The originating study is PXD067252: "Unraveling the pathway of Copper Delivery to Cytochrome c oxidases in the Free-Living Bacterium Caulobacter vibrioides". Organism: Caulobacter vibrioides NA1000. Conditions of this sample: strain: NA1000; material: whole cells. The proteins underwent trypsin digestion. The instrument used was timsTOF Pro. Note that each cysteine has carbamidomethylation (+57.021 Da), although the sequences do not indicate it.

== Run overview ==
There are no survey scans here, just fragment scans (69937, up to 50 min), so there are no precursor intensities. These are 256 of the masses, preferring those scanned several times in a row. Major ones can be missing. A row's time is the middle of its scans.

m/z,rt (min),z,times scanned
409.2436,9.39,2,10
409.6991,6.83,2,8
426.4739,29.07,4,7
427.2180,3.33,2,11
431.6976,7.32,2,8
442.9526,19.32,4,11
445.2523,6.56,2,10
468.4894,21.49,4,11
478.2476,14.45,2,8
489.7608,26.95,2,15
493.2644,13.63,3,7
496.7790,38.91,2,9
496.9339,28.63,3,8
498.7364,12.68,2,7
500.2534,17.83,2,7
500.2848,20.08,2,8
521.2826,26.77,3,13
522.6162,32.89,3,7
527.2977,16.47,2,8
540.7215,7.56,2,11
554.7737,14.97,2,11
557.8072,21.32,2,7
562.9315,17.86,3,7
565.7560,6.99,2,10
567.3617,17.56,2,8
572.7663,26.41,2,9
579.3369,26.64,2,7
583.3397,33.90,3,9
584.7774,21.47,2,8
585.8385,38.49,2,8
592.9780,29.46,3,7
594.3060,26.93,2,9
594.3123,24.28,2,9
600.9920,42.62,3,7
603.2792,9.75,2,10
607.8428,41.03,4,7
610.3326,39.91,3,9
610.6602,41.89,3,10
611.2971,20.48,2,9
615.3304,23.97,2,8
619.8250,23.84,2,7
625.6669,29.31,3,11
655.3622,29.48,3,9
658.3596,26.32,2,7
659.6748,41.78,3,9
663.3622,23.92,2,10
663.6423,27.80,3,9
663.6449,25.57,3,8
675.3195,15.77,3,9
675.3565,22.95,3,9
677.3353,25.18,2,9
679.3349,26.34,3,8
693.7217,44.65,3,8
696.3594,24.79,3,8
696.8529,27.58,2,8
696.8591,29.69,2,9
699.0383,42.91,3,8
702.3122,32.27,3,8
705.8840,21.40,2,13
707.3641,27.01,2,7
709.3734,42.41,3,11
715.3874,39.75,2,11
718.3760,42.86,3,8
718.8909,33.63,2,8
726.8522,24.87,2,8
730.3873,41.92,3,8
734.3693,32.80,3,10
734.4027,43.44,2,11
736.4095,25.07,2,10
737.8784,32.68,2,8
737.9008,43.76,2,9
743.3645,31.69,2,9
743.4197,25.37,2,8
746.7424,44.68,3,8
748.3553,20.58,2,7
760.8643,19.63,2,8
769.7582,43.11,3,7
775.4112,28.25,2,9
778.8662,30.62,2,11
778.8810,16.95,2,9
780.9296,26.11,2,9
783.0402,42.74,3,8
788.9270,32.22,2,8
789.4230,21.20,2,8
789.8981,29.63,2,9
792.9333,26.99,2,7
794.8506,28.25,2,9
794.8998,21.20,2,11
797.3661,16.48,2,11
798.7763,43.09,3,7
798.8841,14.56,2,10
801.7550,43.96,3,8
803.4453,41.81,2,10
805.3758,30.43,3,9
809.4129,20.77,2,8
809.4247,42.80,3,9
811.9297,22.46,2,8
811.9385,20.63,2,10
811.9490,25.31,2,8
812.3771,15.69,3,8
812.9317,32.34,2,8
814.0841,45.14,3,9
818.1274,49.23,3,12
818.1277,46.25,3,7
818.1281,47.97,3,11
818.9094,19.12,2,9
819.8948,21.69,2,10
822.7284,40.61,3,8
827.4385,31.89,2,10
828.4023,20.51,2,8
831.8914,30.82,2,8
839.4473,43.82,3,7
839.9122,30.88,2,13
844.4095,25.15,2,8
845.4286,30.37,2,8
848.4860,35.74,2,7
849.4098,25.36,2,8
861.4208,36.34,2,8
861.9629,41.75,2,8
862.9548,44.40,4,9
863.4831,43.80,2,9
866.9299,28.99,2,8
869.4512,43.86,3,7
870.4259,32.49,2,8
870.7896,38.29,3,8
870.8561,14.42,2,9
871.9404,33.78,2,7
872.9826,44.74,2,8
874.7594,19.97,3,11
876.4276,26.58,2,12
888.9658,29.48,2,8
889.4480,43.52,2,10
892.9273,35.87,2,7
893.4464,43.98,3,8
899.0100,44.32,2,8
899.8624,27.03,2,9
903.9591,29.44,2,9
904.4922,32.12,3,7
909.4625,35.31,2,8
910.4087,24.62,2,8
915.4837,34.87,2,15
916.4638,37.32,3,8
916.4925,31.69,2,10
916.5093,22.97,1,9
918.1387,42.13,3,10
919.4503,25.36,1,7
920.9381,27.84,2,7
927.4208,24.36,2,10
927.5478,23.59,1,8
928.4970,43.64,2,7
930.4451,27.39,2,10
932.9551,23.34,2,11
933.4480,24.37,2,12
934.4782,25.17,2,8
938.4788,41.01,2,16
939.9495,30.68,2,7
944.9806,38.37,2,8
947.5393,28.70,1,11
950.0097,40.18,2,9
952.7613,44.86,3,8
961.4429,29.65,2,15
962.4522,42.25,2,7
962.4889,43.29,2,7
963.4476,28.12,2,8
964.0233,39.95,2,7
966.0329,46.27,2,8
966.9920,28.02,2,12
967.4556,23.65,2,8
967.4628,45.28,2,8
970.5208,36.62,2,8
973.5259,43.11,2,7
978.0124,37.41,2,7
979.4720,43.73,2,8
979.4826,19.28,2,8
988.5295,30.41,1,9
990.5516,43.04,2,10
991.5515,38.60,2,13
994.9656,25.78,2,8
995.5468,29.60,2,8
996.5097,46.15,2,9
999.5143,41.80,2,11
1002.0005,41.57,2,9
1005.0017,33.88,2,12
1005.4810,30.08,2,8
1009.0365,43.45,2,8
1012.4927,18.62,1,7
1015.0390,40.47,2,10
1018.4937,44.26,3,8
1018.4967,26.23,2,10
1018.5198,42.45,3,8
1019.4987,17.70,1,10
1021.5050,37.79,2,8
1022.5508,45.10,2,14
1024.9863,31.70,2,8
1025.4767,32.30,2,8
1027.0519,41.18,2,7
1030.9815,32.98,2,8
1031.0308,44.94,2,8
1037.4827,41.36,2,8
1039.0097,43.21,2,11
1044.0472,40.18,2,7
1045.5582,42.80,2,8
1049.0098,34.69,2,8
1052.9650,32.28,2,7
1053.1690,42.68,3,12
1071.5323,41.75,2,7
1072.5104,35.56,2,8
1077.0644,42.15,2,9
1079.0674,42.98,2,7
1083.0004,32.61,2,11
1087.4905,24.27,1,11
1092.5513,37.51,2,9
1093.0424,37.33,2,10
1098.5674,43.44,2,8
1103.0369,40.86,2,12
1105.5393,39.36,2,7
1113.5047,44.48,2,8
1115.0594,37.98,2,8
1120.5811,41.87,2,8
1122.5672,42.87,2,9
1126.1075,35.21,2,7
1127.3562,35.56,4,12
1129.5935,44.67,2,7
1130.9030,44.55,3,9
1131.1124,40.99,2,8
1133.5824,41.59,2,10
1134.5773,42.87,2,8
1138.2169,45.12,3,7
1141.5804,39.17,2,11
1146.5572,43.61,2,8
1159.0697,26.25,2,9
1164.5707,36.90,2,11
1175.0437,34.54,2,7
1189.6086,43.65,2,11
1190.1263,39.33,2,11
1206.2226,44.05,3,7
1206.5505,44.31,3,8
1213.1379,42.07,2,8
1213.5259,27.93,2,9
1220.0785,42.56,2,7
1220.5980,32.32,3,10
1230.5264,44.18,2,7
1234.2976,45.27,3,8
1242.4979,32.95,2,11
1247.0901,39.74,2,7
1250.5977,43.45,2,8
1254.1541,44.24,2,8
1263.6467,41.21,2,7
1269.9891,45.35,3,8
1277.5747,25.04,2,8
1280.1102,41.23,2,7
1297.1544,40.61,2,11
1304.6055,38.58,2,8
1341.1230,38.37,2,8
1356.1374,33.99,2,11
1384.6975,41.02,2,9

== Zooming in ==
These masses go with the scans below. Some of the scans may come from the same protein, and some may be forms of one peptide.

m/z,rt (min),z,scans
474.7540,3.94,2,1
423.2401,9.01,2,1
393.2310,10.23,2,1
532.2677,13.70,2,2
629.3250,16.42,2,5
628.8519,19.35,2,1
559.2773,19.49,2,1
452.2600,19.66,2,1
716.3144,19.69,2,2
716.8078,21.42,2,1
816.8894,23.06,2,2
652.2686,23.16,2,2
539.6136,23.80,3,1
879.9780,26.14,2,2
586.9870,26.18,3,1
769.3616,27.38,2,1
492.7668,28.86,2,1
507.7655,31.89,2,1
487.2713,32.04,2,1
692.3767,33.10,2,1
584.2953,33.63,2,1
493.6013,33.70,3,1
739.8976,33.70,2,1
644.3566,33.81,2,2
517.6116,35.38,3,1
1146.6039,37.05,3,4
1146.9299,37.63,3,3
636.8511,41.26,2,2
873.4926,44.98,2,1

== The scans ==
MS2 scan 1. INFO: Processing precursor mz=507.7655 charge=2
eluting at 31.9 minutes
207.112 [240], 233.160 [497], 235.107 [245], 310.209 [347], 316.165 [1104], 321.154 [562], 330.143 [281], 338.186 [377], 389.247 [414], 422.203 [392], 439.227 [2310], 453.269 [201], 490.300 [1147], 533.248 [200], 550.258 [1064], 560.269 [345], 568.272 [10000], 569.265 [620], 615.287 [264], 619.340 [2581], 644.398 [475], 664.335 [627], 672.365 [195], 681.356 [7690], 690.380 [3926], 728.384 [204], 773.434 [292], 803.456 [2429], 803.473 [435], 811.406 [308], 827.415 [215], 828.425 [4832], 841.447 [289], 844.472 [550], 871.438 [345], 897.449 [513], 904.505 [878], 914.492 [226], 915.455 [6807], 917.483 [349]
Assignment: VSFIETYR
Chance of being right: 99%
From: DUF885 domain-containing protein (CCNA_03382, A0A0H3CCY9)
Fragment assignments:
439.227 → y3
568.272 → y4
681.356 → y5
828.425 → y6
915.455 → y7
321.154 → y2-NH3
422.203 → y3-NH3
550.258 → y4-H2O
664.335 → y5-NH3
897.449 → y7-H2O
316.165 → b3-H2O
207.112 → int(SF-CO)
235.107 → int(SF)

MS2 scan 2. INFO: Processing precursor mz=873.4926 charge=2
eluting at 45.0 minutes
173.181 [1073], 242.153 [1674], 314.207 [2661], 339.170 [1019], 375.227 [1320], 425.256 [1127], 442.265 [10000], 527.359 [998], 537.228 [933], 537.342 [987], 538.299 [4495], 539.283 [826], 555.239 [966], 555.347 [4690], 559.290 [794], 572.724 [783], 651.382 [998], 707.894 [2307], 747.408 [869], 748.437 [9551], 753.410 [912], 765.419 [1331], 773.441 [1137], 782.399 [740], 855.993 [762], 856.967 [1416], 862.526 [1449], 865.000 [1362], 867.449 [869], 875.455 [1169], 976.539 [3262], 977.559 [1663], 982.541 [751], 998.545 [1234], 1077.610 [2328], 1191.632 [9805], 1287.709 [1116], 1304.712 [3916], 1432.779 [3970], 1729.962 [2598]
Assignment: SLIQINTDLPIYISR
Chance of being right: 99%
From: DUF885 domain-containing protein (CCNA_03382, A0A0H3CCY9)
Fragment assignments:
538.299 → y4
651.382 → y5
748.437 → y6
976.539 → y8
1077.610 → y9
1191.632 → y10
1304.712 → y11
1432.779 → y12
773.441 → y13++
314.207 → b3
442.265 → b4
555.347 → b5
998.545 → b9
1287.709 → y11-NH3
707.894 → y12-H2O++
537.342 → b5-H2O
753.410 → b7-NH3
867.449 → b8-H2O

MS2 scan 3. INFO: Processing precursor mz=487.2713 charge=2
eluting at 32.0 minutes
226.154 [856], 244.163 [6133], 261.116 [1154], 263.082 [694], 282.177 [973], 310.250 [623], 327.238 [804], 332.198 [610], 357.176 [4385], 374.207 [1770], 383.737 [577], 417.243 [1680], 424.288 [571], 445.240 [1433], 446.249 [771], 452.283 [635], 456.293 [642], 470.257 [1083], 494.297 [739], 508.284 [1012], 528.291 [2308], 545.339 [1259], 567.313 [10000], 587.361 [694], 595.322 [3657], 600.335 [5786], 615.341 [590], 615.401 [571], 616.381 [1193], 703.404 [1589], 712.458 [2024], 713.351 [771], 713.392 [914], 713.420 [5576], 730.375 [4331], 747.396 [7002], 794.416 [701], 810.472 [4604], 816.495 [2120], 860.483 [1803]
Assignment: YPLAGLDPK
Chance of being right: 99%
From: DUF885 domain-containing protein (CCNA_03382, A0A0H3CCY9)
Fragment assignments:
244.163 → y2
600.335 → y6
713.420 → y7
810.472 → y8
374.207 → b3
445.240 → b4
615.341 → b6
730.375 → b7
226.154 → y2-H2O
357.176 → int(AGLD)
452.283 → int(PLAGL)
567.313 → int(PLAGLD)

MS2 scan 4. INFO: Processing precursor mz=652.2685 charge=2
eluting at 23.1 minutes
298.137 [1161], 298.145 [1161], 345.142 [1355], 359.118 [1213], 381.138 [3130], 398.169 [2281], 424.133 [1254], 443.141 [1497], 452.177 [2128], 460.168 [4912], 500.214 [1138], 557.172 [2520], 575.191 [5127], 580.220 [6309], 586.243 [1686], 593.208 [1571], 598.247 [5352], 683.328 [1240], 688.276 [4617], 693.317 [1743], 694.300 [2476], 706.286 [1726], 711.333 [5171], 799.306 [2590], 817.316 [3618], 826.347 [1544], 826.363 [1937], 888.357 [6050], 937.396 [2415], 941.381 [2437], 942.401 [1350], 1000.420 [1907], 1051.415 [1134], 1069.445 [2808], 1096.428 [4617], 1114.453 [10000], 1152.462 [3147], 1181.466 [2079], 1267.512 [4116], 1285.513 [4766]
Assignment: NGPEAEIDDQTD
Chance of being right: 99%
From: UPF0339 protein CC_2965 (CC_2965, Q9A478)
Fragment assignments:
593.208 → y5
706.286 → y6
398.169 → b4
598.247 → b6
711.333 → b7
826.363 → b8
941.381 → b9
1069.445 → b10
345.142 → y3-H2O
460.168 → y4-H2O
575.191 → y5-H2O
688.276 → y6-H2O
817.316 → y7-H2O
888.357 → y8-H2O
1114.453 → y10-H2O
381.138 → b4-NH3
452.177 → b5-NH3
693.317 → b7-H2O
694.300 → b7-NH3
359.118 → int(DDQ)

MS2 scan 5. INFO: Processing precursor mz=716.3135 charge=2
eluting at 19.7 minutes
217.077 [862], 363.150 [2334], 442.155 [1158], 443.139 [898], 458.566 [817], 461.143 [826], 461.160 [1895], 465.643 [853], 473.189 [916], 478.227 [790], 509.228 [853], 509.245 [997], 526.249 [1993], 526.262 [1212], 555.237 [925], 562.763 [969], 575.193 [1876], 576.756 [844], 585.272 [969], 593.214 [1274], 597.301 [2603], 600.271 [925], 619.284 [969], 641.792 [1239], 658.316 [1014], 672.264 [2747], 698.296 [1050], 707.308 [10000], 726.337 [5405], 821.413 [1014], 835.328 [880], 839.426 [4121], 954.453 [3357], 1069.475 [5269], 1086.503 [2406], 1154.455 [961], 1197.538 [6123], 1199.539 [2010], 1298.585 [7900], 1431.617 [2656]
Relative to scan 4, the neutral mass is about 128.09 Da heavier. Shifted by that mass: that scan's b4 to 526.262 (b5 here), b6 to 726.337 (b7 here), b7 to 839.426 (b8 here), b8 to 954.453 (b9 here), b9 to 1069.475 (b10 here).
Assignment: KNGPEAEIDDQTD
Chance of being right: 99%
From: UPF0339 protein CC_2965 (CC_2965, Q9A478)
Fragment assignments:
363.150 → y3
835.328 → y7
526.262 → b5
597.301 → b6
726.337 → b7
839.426 → b8
954.453 → b9
1069.475 → b10
1197.538 → b11
1298.585 → b12
575.193 → y5-H2O
509.228 → b5-NH3
821.413 → b8-H2O
707.308 → parent-H2O++
1431.617 → parent
473.189 → int(EIDD)

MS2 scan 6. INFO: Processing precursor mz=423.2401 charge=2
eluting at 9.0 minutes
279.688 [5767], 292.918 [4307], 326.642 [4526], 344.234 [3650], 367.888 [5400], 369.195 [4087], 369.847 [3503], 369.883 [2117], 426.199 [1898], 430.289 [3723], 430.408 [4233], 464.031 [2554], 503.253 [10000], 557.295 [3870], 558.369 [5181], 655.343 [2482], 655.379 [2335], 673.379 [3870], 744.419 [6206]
Assignment: TADKSPVK
Chance of being right: 99%
From: Ribonuclease H (rnhA, B8H4W7)
Fragment assignments:
558.369 → y5
279.688 → y5++
503.253 → b5
655.379 → y6-H2O

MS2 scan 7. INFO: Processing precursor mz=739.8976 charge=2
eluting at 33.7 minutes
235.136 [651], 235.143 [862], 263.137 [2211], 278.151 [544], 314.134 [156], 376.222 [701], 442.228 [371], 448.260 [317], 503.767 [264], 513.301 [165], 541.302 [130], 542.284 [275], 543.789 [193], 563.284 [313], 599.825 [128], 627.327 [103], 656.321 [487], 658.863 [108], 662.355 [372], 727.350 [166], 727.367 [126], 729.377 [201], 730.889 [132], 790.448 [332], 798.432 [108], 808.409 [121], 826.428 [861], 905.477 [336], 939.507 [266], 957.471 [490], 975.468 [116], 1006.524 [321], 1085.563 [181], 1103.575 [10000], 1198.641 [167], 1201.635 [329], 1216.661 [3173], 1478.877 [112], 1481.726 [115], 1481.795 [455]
Assignment: YVIPTDKVDAVMK
Chance of being right: 99%
From: DUF885 domain-containing protein (CCNA_03382, A0A0H3CCY9)
Fragment assignments:
278.151 → y2
448.260 → y4
563.284 → y5
662.355 → y6
790.448 → y7
905.477 → y8
1006.524 → y9
503.767 → y9++
1103.575 → y10
1216.661 → y11
263.137 → b2
376.222 → b3
1201.635 → b11
1198.641 → y11-H2O
599.825 → y11-H2O++
1085.563 → b10-NH3
235.143 → a2
730.889 → parent-H2O++
314.134 → int(PTD)
442.228 → int(PTDK)
656.321 → int(PTDKVD)

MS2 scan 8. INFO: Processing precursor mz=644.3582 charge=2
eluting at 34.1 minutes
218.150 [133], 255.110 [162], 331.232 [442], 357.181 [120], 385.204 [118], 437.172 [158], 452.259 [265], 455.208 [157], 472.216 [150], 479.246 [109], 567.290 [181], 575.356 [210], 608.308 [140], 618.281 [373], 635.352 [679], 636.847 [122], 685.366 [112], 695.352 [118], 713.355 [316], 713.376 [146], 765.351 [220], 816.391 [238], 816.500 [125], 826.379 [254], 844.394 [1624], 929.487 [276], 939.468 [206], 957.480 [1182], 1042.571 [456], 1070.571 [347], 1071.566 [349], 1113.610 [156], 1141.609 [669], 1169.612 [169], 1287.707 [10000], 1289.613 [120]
Assignment: EADRLQMLLAK
Chance of being right: 99%
From: DUF885 domain-containing protein (CCNA_03382, A0A0H3CCY9)
Fragment assignments:
218.150 → y2
331.232 → y3
575.356 → y5
816.500 → y7
472.216 → b4
713.355 → b6
357.181 → b6++
844.394 → b7
957.480 → b8
479.246 → b8++
1070.571 → b9
1141.609 → b10
567.290 → b5-H2O
695.352 → b6-H2O
826.379 → b7-H2O
939.468 → b8-H2O
685.366 → a6
929.487 → a8
1042.571 → a9
1113.610 → a10
635.352 → parent-H2O++
1287.707 → parent
1071.566 → b9 isotope

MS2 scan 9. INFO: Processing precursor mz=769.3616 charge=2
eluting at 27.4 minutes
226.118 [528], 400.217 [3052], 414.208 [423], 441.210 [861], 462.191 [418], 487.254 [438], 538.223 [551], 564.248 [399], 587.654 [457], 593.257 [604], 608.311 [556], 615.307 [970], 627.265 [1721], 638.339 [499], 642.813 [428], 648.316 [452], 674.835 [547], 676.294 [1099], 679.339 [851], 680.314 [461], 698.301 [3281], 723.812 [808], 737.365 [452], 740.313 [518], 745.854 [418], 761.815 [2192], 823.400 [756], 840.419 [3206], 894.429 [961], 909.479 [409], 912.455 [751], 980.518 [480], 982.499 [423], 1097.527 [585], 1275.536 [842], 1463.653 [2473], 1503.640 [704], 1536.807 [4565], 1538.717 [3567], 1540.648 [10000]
Assignment: DEPVDAAPQQSPQGV
Chance of being right: 99%
From: Patatin family phospholipase domain protein (CCNA_03602, A0A0H3CCM4)
Fragment assignments:
400.217 → y4
487.254 → y5
615.307 → y6
840.419 → y8
982.499 → y10
1097.527 → y11
627.265 → b6
698.301 → b7
823.400 → y8-NH3
894.429 → y9-NH3
538.223 → b5-H2O
441.210 → int(PQQS)

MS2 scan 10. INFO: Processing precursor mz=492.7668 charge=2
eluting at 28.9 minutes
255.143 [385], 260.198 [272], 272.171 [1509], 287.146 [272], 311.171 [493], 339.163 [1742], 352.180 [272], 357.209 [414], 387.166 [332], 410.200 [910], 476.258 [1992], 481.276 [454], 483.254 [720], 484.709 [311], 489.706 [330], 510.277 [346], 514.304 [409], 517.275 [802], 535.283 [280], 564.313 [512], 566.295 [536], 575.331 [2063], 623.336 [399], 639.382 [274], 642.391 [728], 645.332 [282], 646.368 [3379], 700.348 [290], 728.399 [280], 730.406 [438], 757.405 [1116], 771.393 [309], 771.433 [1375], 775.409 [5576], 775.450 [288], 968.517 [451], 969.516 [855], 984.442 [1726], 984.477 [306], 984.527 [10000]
Assignment: none found

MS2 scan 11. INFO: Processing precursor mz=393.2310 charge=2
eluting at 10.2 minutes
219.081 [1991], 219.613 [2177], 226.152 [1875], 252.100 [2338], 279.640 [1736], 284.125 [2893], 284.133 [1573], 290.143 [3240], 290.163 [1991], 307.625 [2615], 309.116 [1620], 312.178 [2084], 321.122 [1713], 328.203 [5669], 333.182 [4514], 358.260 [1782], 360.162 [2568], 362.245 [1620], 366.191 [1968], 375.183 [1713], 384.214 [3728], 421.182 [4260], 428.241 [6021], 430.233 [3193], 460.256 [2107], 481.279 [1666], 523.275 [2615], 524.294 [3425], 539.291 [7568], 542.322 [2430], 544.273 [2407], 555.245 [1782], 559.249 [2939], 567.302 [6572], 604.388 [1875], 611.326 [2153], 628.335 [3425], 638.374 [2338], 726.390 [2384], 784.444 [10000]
Assignment: KLNPDAK
Chance of being right: 90%
From: TonB-dependent maltose outer membrane transporter malA (malA, A0A0H3C8W8)
Fragment assignments:
333.182 → y3
430.233 → y4
544.273 → y5

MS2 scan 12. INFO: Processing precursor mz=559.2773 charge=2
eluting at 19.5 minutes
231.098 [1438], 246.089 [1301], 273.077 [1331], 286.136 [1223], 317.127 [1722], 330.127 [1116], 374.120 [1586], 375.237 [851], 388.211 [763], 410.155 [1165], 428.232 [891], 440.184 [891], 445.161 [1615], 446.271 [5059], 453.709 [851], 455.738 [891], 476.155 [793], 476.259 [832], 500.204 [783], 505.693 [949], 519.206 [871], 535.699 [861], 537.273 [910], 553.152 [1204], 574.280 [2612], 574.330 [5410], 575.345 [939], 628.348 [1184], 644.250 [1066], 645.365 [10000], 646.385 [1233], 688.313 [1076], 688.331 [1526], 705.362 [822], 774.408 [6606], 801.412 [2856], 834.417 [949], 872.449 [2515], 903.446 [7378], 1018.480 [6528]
Assignment: VDEEAQALSR
Chance of being right: 99%
From: 6,7-dimethyl-8-ribityllumazine synthase 2 (ribH2, Q9A8J4)
Fragment assignments:
375.237 → y3
446.271 → y4
574.330 → y5
645.365 → y6
774.408 → y7
903.446 → y8
1018.480 → y9
628.348 → y6-NH3
330.127 → int(EEA)
374.120 → int(DEE)

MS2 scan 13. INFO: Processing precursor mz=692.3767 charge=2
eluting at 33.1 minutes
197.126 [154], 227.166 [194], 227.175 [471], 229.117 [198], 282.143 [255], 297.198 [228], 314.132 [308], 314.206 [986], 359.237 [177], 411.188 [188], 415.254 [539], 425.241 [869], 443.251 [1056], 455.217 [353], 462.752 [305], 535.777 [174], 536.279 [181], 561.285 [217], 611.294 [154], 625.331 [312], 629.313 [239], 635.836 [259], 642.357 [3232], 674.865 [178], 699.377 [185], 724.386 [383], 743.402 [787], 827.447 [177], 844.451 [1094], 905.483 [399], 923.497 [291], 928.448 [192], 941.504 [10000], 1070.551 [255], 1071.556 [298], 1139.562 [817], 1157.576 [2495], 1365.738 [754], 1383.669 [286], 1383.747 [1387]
Assignment: LLSEPTTPADLAR
Chance of being right: 99%
From: DUF885 domain-containing protein (CCNA_03382, A0A0H3CCY9)
Fragment assignments:
359.237 → y3
642.357 → y6
743.402 → y7
844.451 → y8
941.504 → y9
1070.551 → y10
535.777 → y10++
1157.576 → y11
635.836 → y12++
227.175 → b2
314.206 → b3
443.251 → b4
625.331 → y6-NH3
923.497 → y9-H2O
1139.562 → y11-H2O
425.241 → b4-H2O
724.386 → b7-H2O
415.254 → a4
1383.747 → parent
229.117 → int(DL)
314.132 → int(SEP)
536.279 → y10++ isotope
1071.556 → y10 isotope

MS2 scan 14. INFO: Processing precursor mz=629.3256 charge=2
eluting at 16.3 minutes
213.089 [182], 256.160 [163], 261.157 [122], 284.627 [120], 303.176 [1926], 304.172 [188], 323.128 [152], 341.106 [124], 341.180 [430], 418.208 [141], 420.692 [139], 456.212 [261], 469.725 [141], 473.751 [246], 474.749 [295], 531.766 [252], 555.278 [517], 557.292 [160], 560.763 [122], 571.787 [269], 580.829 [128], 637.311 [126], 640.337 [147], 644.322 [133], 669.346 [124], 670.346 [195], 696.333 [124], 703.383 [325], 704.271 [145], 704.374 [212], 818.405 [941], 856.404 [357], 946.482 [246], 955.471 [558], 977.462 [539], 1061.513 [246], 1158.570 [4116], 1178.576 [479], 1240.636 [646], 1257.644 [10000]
Assignment: VPDKDLTADQR
Chance of being right: 99%
From: DUF885 domain-containing protein (CCNA_03382, A0A0H3CCY9)
Fragment assignments:
303.176 → y2
418.208 → y3
703.383 → y6
818.405 → y7
946.482 → y8
473.751 → y8++
1061.513 → y9
1158.570 → y10
555.278 → b5
955.471 → b9
469.725 → b9-NH3++
1257.644 → parent
341.180 → int(PDK)

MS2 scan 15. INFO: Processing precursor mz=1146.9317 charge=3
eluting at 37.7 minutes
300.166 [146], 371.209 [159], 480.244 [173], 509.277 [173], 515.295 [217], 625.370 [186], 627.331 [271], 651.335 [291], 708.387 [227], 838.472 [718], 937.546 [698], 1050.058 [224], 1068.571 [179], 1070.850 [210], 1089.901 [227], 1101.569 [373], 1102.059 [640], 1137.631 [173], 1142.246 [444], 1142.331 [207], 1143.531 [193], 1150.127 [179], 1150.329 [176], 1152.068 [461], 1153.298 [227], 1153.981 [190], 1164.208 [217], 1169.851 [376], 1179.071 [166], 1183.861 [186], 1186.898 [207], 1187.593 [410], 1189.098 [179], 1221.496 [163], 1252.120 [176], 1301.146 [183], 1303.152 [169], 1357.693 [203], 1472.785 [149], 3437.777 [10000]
Assignment: VAQAQQVIVEATPVTASGCVRPVENTN(deam)CLVVK
Chance of being right: 20%
Alternative assignments: VAQAQQVIVEATPVTASGCVRPVEN(deam)TNCLVVK 20%
The fragments leave the site open.
From: Lipoprotein (CCNA_03313, A0A0H3CC11), if the peptide is right
Fragment assignments (top candidate):
1301.146 → y24++
1357.693 → y25++
838.472 → b8
937.546 → b9
1137.631 → b11
1303.152 → b25++

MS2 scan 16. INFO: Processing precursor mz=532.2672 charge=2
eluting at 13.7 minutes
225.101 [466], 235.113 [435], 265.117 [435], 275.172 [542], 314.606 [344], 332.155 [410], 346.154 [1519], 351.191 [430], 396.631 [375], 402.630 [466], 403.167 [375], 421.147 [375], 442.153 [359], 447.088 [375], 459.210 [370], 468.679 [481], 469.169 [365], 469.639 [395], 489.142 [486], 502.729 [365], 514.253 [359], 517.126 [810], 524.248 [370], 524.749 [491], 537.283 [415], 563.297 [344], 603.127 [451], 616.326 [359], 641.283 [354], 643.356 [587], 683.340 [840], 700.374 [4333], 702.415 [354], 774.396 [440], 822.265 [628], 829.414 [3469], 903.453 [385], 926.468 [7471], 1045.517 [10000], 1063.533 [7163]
Assignment: HPEGPGSNIR
Chance of being right: 90%
From: Formylglycine-generating sulfatase (CCNA_01231, A0A0H3C7M5)
Fragment assignments:
643.356 → y6
700.374 → y7
829.414 → y8
926.468 → y9
683.340 → y7-NH3
346.154 → b3-H2O
403.167 → b4-H2O
1063.533 → parent

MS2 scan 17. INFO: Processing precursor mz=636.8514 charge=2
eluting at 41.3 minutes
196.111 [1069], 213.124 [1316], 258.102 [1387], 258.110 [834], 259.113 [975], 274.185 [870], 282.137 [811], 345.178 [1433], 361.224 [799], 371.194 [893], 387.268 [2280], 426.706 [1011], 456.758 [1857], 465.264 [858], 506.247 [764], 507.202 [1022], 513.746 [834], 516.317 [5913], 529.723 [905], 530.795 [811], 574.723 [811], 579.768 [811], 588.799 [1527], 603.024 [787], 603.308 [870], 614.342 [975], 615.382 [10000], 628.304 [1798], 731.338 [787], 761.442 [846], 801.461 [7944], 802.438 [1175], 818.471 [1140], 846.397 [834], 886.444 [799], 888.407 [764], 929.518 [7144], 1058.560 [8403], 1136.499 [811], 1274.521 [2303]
Assignment: TLEQWVEIVR
Chance of being right: 99%
From: DUF5655 domain-containing protein (CCNA_02556, A0A0H3CAY4)
Fragment assignments:
274.185 → y2
387.268 → y3
516.317 → y4
615.382 → y5
801.461 → y6
929.518 → y7
465.264 → y7++
1058.560 → y8
258.110 → int(EQ)
371.194 → int(LEQ)

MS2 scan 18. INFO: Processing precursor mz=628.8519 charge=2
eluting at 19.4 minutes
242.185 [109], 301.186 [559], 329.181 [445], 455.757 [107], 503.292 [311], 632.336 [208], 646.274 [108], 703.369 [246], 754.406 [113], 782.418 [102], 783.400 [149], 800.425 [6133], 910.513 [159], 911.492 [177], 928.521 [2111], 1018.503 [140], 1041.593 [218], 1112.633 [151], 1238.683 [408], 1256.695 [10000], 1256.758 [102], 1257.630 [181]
Assignment: GSAIKPAEVASAR
Chance of being right: 99%
From: Cytochrome c oxidase polypeptide II (CCNA_01144, A0A0H3C5Q4)
Fragment assignments:
503.292 → y5
632.336 → y6
703.369 → y7
800.425 → y8
928.521 → y9
1041.593 → y10
1112.633 → y11
329.181 → b4
754.406 → b8
782.418 → y8-H2O
783.400 → y8-NH3
910.513 → y9-H2O
911.492 → y9-NH3
455.757 → y9-H2O++
301.186 → a4
1256.695 → parent
242.185 → int(IK)

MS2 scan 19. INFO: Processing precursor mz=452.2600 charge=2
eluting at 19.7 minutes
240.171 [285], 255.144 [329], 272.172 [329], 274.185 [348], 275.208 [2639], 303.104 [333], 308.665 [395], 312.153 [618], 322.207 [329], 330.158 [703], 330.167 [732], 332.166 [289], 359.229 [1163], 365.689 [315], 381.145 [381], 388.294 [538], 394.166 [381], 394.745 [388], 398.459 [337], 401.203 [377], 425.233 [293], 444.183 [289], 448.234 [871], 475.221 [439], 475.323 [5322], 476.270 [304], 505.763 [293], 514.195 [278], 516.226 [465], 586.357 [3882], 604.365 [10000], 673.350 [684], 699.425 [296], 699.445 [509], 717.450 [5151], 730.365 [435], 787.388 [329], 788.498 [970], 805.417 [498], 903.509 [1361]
Assignment: N(deam)AIESIKK
Chance of being right: 99%
From: UPF0339 protein CC_2965 (CC_2965, Q9A478)
Fragment assignments:
275.208 → y2
388.294 → y3
475.323 → y4
604.365 → y5
717.450 → y6
359.229 → y6++
788.498 → y7
394.745 → y7++
516.226 → b5
586.357 → y5-H2O
699.445 → y6-H2O
903.509 → parent
312.153 → int(IES-H2O)
330.167 → int(IES)
401.203 → int(AIES)

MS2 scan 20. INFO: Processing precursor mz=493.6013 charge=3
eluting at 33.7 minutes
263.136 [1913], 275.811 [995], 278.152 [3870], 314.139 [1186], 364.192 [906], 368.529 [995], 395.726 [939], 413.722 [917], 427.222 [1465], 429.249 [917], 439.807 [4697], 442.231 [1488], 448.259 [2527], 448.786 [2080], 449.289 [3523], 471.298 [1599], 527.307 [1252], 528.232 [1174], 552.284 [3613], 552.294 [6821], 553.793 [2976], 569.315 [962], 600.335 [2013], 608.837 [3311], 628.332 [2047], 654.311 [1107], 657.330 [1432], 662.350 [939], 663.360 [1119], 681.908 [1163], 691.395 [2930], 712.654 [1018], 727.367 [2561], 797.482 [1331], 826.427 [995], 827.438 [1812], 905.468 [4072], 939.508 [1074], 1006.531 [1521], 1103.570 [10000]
Same neutral mass as scan 7, in a different charge state and at about the same time. Shared peaks include scan 7's b2, y2, y4, y6, y8, y9 and y10.
Assignment: YVIPTDKVDAVMK
Chance of being right: 99%
From: DUF885 domain-containing protein (CCNA_03382, A0A0H3CCY9)
Fragment assignments:
278.152 → y2
448.259 → y4
662.350 → y6
395.726 → y7++
905.468 → y8
1006.531 → y9
1103.570 → y10
552.294 → y10++
368.529 → y10+++
608.837 → y11++
263.136 → b2

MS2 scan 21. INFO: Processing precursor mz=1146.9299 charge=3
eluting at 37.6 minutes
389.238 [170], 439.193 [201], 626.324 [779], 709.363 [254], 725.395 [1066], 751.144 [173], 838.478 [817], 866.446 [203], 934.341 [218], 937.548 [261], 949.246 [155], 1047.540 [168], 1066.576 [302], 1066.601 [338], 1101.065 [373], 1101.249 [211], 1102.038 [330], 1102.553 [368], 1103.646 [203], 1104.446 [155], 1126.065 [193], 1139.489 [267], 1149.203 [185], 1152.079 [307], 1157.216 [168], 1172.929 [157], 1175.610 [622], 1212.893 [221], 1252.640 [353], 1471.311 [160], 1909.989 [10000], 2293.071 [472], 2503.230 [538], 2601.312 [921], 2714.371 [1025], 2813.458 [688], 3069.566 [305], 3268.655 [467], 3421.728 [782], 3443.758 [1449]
Assignment: VAQAQQVIVEATPVTASGCVRPVEN(deam)TNCLVVK
Chance of being right: 20%
Alternative assignments: VAQAQQVIVEATPVTASGCVRPVENTN(deam)CLVVK 20%
The fragments leave the site open.
From: Lipoprotein (CCNA_03313, A0A0H3CC11), if the peptide is right
Fragment assignments (top candidate):
1101.065 → y20++
2601.312 → y24
2714.371 → y25
2813.458 → y26
3069.566 → y28
1047.540 → y29+++
3268.655 → y30
626.324 → b6
725.395 → b7
838.478 → b8
937.548 → b9
1066.601 → b10

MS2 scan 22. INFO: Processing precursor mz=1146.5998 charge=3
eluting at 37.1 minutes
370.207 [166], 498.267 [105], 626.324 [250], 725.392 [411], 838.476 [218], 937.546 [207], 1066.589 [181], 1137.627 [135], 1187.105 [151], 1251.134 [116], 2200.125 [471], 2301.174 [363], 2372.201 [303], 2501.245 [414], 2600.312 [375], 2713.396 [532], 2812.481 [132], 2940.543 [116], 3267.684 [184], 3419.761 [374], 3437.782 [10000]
Assignment: VAQAQQVIVEATPVTASGCVRPVENTNCLVVK
Chance of being right: 90%
From: Lipoprotein (CCNA_03313, A0A0H3CC11)
Fragment assignments:
2200.125 → y20
2301.174 → y21
2372.201 → y22
2501.245 → y23
1251.134 → y23++
2600.312 → y24
2713.396 → y25
2812.481 → y26
2940.543 → y27
3267.684 → y30
370.207 → b4
498.267 → b5
626.324 → b6
725.392 → b7
838.476 → b8
937.546 → b9
1066.589 → b10
1137.627 → b11
3437.782 → parent

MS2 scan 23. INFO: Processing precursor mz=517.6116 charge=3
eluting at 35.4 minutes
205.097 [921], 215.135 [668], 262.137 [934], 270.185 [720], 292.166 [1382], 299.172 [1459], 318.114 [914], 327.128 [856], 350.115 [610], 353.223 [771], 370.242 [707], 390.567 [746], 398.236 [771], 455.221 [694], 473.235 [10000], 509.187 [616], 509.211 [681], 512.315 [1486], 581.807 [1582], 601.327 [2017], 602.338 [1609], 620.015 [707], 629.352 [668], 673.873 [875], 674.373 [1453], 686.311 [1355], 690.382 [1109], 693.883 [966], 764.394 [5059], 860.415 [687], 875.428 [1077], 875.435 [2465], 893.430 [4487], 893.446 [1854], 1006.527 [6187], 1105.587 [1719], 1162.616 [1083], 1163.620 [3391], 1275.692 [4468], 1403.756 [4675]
Assignment: FGAIGVLEYKPNDK
Chance of being right: 99%
From: TonB-dependent maltose outer membrane transporter malA (malA, A0A0H3C8W8)
Fragment assignments:
262.137 → y2
473.235 → y4
601.327 → y5
764.394 → y6
893.430 → y7
1006.527 → y8
1105.587 → y9
1162.616 → y10
581.807 → y10++
1275.692 → y11
673.873 → y12++
1403.756 → y13
205.097 → b2
455.221 → y4-H2O
292.166 → y5-H2O++
875.428 → y7-H2O
629.352 → y11-H2O++
299.172 → int(GAIG)
327.128 → int(PND)

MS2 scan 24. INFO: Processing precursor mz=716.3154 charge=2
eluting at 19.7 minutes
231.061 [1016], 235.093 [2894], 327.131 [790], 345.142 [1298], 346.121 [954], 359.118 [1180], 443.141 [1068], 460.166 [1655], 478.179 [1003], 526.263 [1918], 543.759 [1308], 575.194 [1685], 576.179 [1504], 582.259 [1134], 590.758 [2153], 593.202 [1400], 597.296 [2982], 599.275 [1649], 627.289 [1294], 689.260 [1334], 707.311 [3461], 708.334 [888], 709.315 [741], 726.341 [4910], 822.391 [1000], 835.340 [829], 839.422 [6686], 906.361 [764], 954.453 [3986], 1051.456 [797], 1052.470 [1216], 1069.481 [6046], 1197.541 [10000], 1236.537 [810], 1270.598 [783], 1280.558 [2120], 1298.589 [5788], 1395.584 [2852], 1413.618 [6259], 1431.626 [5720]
Same precursor as scan 5 and at about the same time. Recurring here: scan 5's b6, b7, b8, b9, b10, b11, b12 and y7.
Assignment: KNGPEAEIDDQTD
Chance of being right: 99%
From: UPF0339 protein CC_2965 (CC_2965, Q9A478)
Fragment assignments:
235.093 → y2
478.179 → y4
593.202 → y5
835.340 → y7
906.361 → y8
526.263 → b5
597.296 → b6
726.341 → b7
839.422 → b8
954.453 → b9
1069.481 → b10
1197.541 → b11
599.275 → b11++
1298.589 → b12
345.142 → y3-H2O
346.121 → y3-NH3
460.166 → y4-H2O
575.194 → y5-H2O
576.179 → y5-NH3
689.260 → y6-NH3
708.334 → b7-H2O
709.315 → b7-NH3
822.391 → b8-NH3
590.758 → b11-NH3++
1270.598 → a12
707.311 → parent-H2O++
1431.626 → parent
231.061 → int(DD)
359.118 → int(DDQ)

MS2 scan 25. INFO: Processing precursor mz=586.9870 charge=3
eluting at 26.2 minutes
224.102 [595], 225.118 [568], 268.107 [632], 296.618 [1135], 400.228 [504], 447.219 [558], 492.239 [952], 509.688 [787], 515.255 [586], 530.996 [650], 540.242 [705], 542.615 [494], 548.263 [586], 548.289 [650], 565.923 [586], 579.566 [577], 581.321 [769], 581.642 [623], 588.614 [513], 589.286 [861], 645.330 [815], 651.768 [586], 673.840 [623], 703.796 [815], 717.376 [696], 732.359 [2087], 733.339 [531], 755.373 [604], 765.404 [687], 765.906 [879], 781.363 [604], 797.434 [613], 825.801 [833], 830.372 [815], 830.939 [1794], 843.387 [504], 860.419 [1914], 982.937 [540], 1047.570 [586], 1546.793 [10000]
Assignment: VIGGAKPYIQSNNLER
Chance of being right: 90%
From: TonB-dependent maltose outer membrane transporter malA (malA, A0A0H3C8W8)
Fragment assignments:
645.330 → y5
732.359 → y6
860.419 → y7
1546.793 → y14
843.387 → y7-NH3
765.404 → y14-NH3++
581.321 → parent-NH3+++
765.906 → y14-NH3++ isotope

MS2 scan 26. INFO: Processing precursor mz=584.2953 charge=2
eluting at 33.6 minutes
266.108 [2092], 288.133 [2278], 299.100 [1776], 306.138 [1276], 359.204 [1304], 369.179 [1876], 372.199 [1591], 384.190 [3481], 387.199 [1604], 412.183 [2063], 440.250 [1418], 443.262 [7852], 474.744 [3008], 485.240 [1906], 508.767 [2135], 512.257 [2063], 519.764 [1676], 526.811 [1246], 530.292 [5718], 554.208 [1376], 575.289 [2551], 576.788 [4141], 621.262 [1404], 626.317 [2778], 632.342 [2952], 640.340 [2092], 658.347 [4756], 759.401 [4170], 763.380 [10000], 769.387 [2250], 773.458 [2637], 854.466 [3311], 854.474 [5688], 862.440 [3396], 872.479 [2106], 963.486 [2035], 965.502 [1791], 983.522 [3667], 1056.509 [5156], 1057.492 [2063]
Assignment: unidentified

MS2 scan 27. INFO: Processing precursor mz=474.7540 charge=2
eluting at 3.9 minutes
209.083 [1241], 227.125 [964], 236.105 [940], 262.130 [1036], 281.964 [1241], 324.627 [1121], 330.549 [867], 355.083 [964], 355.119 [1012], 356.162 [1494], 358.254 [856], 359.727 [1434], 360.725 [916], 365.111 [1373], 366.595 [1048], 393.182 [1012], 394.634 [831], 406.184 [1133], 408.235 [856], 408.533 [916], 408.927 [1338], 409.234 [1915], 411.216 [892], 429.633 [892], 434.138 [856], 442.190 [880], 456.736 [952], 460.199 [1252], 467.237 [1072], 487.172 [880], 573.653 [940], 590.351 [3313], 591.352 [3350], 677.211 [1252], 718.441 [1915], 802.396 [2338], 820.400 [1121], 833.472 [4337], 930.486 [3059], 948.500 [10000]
Assignment: DDKTKVDK
Chance of being right: 99%
From: Lipoprotein (CCNA_03313, A0A0H3CC11)
Fragment assignments:
590.351 → y5
718.441 → y6
359.727 → y6++
833.472 → y7
460.199 → b4
802.396 → b7
408.235 → y7-H2O++
442.190 → b4-H2O
948.500 → parent

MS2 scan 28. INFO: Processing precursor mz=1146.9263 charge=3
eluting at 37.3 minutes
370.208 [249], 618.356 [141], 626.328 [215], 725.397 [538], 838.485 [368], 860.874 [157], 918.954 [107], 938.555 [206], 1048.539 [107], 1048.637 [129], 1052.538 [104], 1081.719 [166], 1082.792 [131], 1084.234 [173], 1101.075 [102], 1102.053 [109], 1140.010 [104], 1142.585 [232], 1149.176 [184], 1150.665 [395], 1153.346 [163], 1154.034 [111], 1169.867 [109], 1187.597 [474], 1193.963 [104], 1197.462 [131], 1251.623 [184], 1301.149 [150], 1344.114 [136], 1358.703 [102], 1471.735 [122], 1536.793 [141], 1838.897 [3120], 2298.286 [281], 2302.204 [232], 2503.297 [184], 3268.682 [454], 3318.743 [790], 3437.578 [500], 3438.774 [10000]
Assignment: VAQAQQVIVEATPVTASGCVRPVENTN(deam)CLVVK
Chance of being right: 40%
Alternative assignments: VAQAQQVIVEATPVTASGCVRPVEN(deam)TNCLVVK 35%
The fragments leave the site open.
From: Lipoprotein (CCNA_03313, A0A0H3CC11), if the peptide is right
Fragment assignments (top candidate):
618.356 → y5
1052.538 → y19++
1101.075 → y20++
1251.623 → y23++
1301.149 → y24++
3268.682 → y30
370.208 → b4
626.328 → b6
725.397 → b7
838.485 → b8
1142.585 → y21-H2O++
3438.774 → parent

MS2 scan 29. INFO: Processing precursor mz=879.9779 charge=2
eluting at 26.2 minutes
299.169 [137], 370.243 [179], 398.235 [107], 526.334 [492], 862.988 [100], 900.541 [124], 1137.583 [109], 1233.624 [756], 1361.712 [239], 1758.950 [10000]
Assignment: VIGGAKPYIQSNNLER
Chance of being right: 60%
From: TonB-dependent maltose outer membrane transporter malA (malA, A0A0H3C8W8), if the peptide is right
Fragment assignments:
1233.624 → y10
1361.712 → y11
398.235 → b5
526.334 → b6
370.243 → a5
1758.950 → parent

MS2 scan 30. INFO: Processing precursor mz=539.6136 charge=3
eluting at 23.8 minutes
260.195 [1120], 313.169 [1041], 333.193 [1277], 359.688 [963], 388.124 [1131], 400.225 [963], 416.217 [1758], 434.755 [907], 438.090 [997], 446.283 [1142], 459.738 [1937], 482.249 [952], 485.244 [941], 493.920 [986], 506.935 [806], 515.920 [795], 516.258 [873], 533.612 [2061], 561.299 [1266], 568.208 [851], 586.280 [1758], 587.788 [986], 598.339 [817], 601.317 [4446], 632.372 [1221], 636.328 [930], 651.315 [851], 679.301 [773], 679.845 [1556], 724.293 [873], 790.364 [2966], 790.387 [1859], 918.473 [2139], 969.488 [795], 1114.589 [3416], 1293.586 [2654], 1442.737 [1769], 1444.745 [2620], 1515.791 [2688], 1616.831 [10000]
Assignment: TADKSPVKNDDLWK
Chance of being right: 99%
From: Ribonuclease H (rnhA, B8H4W7)
Fragment assignments:
333.193 → y2
446.283 → y3
561.299 → y4
790.364 → y6
918.473 → y7
459.738 → y7++
1114.589 → y9
601.317 → y10++
1444.745 → y12
1515.791 → y13
416.217 → b4
586.280 → b11++
485.244 → b5-H2O
533.612 → parent-H2O+++
1616.831 → parent

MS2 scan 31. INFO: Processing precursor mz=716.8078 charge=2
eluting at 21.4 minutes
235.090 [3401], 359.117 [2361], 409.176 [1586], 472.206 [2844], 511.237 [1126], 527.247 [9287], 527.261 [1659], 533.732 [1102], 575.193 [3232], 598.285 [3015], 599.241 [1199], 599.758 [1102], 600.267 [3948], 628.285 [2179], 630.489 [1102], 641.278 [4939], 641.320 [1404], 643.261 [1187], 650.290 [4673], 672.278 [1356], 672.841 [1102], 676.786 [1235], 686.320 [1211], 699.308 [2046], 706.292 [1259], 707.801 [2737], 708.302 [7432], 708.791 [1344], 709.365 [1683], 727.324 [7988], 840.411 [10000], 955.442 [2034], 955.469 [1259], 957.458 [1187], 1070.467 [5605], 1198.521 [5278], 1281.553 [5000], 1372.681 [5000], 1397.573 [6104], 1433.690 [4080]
Relative to scan 24, this peptide measures about 0.98 Da heavier. The peaks in common include scan 24's y2. Moved by the same mass: that scan's b5 to 527.247, b6 to 598.285, b7 to 727.324, b8 to 840.411, b9 to 955.442.
Assignment: KN(deam)GPEAEIDDQTD
Chance of being right: 95%
From: UPF0339 protein CC_2965 (CC_2965, Q9A478)
Fragment assignments:
235.090 → y2
706.292 → y6
527.247 → b5
598.285 → b6
727.324 → b7
840.411 → b8
955.442 → b9
1070.467 → b10
1198.521 → b11
599.758 → b11++
650.290 → b12++
575.193 → y5-H2O
1281.553 → b12-H2O
641.278 → b12-H2O++
707.801 → parent-H2O++
708.302 → parent-NH3++
472.206 → int(IDDQ)

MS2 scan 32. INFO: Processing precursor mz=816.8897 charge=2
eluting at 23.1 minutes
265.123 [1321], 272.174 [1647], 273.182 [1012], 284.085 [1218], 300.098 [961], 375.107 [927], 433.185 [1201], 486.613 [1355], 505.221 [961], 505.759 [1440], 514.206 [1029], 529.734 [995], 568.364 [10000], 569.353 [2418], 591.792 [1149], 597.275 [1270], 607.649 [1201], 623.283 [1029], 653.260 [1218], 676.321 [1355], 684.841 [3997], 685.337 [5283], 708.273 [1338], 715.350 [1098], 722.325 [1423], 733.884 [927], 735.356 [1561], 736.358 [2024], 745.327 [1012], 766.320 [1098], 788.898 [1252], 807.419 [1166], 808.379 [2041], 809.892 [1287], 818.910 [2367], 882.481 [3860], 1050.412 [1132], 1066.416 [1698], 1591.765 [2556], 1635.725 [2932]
Assignment: YTWGDQAQDPAKPR
Chance of being right: 90%
From: Formylglycine-generating sulfatase (CCNA_01231, A0A0H3C7M5)
Fragment assignments:
272.174 → y2
568.364 → y5
882.481 → y8
591.792 → y11++
684.841 → y12++
735.356 → y13++
265.123 → b2
676.321 → y12-NH3++
433.185 → b3-H2O
808.379 → parent-NH3++
685.337 → y12++ isotope

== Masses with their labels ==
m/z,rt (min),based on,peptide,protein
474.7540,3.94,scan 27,DDKTKVDK,Lipoprotein (A0A0H3CC11)
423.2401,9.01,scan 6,TADKSPVK,rnhA
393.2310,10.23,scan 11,KLNPDAK,malA
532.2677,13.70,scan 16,HPEGPGSNIR,Formylglycine-generating sulfatase (A0A0H3C7M5)
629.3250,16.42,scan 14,VPDKDLTADQR,DUF885 domain-containing protein (A0A0H3CCY9)
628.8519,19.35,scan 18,GSAIKPAEVASAR,Cytochrome c oxidase polypeptide II (A0A0H3C5Q4)
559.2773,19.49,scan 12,VDEEAQALSR,ribH2
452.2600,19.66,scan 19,N(deam)AIESIKK,CC_2965
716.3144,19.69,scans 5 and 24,KNGPEAEIDDQTD,CC_2965
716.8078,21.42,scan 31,KN(deam)GPEAEIDDQTD,CC_2965
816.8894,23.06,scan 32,YTWGDQAQDPAKPR,Formylglycine-generating sulfatase (A0A0H3C7M5)
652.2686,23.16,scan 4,NGPEAEIDDQTD,CC_2965
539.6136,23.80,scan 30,TADKSPVKNDDLWK,rnhA
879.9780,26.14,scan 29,VIGGAKPYIQSNNLER (uncertain),"malA, if the peptide is right"
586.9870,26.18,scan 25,VIGGAKPYIQSNNLER,malA
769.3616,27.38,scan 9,DEPVDAAPQQSPQGV,Patatin family phospholipase domain protein (A0A0H3CCM4)
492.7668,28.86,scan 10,unassigned,-
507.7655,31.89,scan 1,VSFIETYR,DUF885 domain-containing protein (A0A0H3CCY9)
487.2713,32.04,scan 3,YPLAGLDPK,DUF885 domain-containing protein (A0A0H3CCY9)
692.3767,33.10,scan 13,LLSEPTTPADLAR,DUF885 domain-containing protein (A0A0H3CCY9)
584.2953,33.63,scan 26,unassigned,-
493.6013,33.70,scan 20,YVIPTDKVDAVMK,DUF885 domain-containing protein (A0A0H3CCY9)
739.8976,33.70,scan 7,YVIPTDKVDAVMK,DUF885 domain-containing protein (A0A0H3CCY9)
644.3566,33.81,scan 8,EADRLQMLLAK,DUF885 domain-containing protein (A0A0H3CCY9)
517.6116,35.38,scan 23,FGAIGVLEYKPNDK,malA
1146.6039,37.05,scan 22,VAQAQQVIVEATPVTASGCVRPVENTNCLVVK,Lipoprotein (A0A0H3CC11)
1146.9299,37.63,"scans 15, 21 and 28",VAQAQQVIVEATPVTASGCVRPVENTN(deam)CLVVK (only a guess),"Lipoprotein (A0A0H3CC11), if the peptide is right"
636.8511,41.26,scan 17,TLEQWVEIVR,DUF5655 domain-containing protein (A0A0H3CAY4)
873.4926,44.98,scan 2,SLIQINTDLPIYISR,DUF885 domain-containing protein (A0A0H3CCY9)

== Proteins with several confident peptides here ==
- Scans 1, 2, 3, 7, 8, 13, 14 and 20: 7 peptides of DUF885 domain-containing protein (CCNA_03382, A0A0H3CCY9). These scans cover residues 79-100, 175-187, 231-245, 317-325, 380-387 and 421-433 of its 433 residues.
- Scans 4, 5, 19, 24 and 31: 3 peptides of UPF0339 protein CC_2965 (CC_2965, Q9A478). These scans cover residues 40-59 of its 59 residues.
- Scans 6 and 30: 2 peptides of Ribonuclease H (rnhA, B8H4W7). These scans cover residues 92-105 of its 149 residues.
- Scans 11, 23 and 25: 3 peptides of TonB-dependent maltose outer membrane transporter malA (malA, A0A0H3C8W8). These scans cover residues 196-202 and 254-283 of its 921 residues. Scan 29 may belong here too.
- Scans 16 and 32: 2 peptides of Formylglycine-generating sulfatase (CCNA_01231, A0A0H3C7M5). These scans cover residues 146-155 and 200-213 of its 338 residues.
- Scans 22 and 27: 2 peptides of Lipoprotein (CCNA_03313, A0A0H3CC11). These scans cover residues 31-62 and 129-136 of its 138 residues. Scans 15, 21 and 28 may belong here too.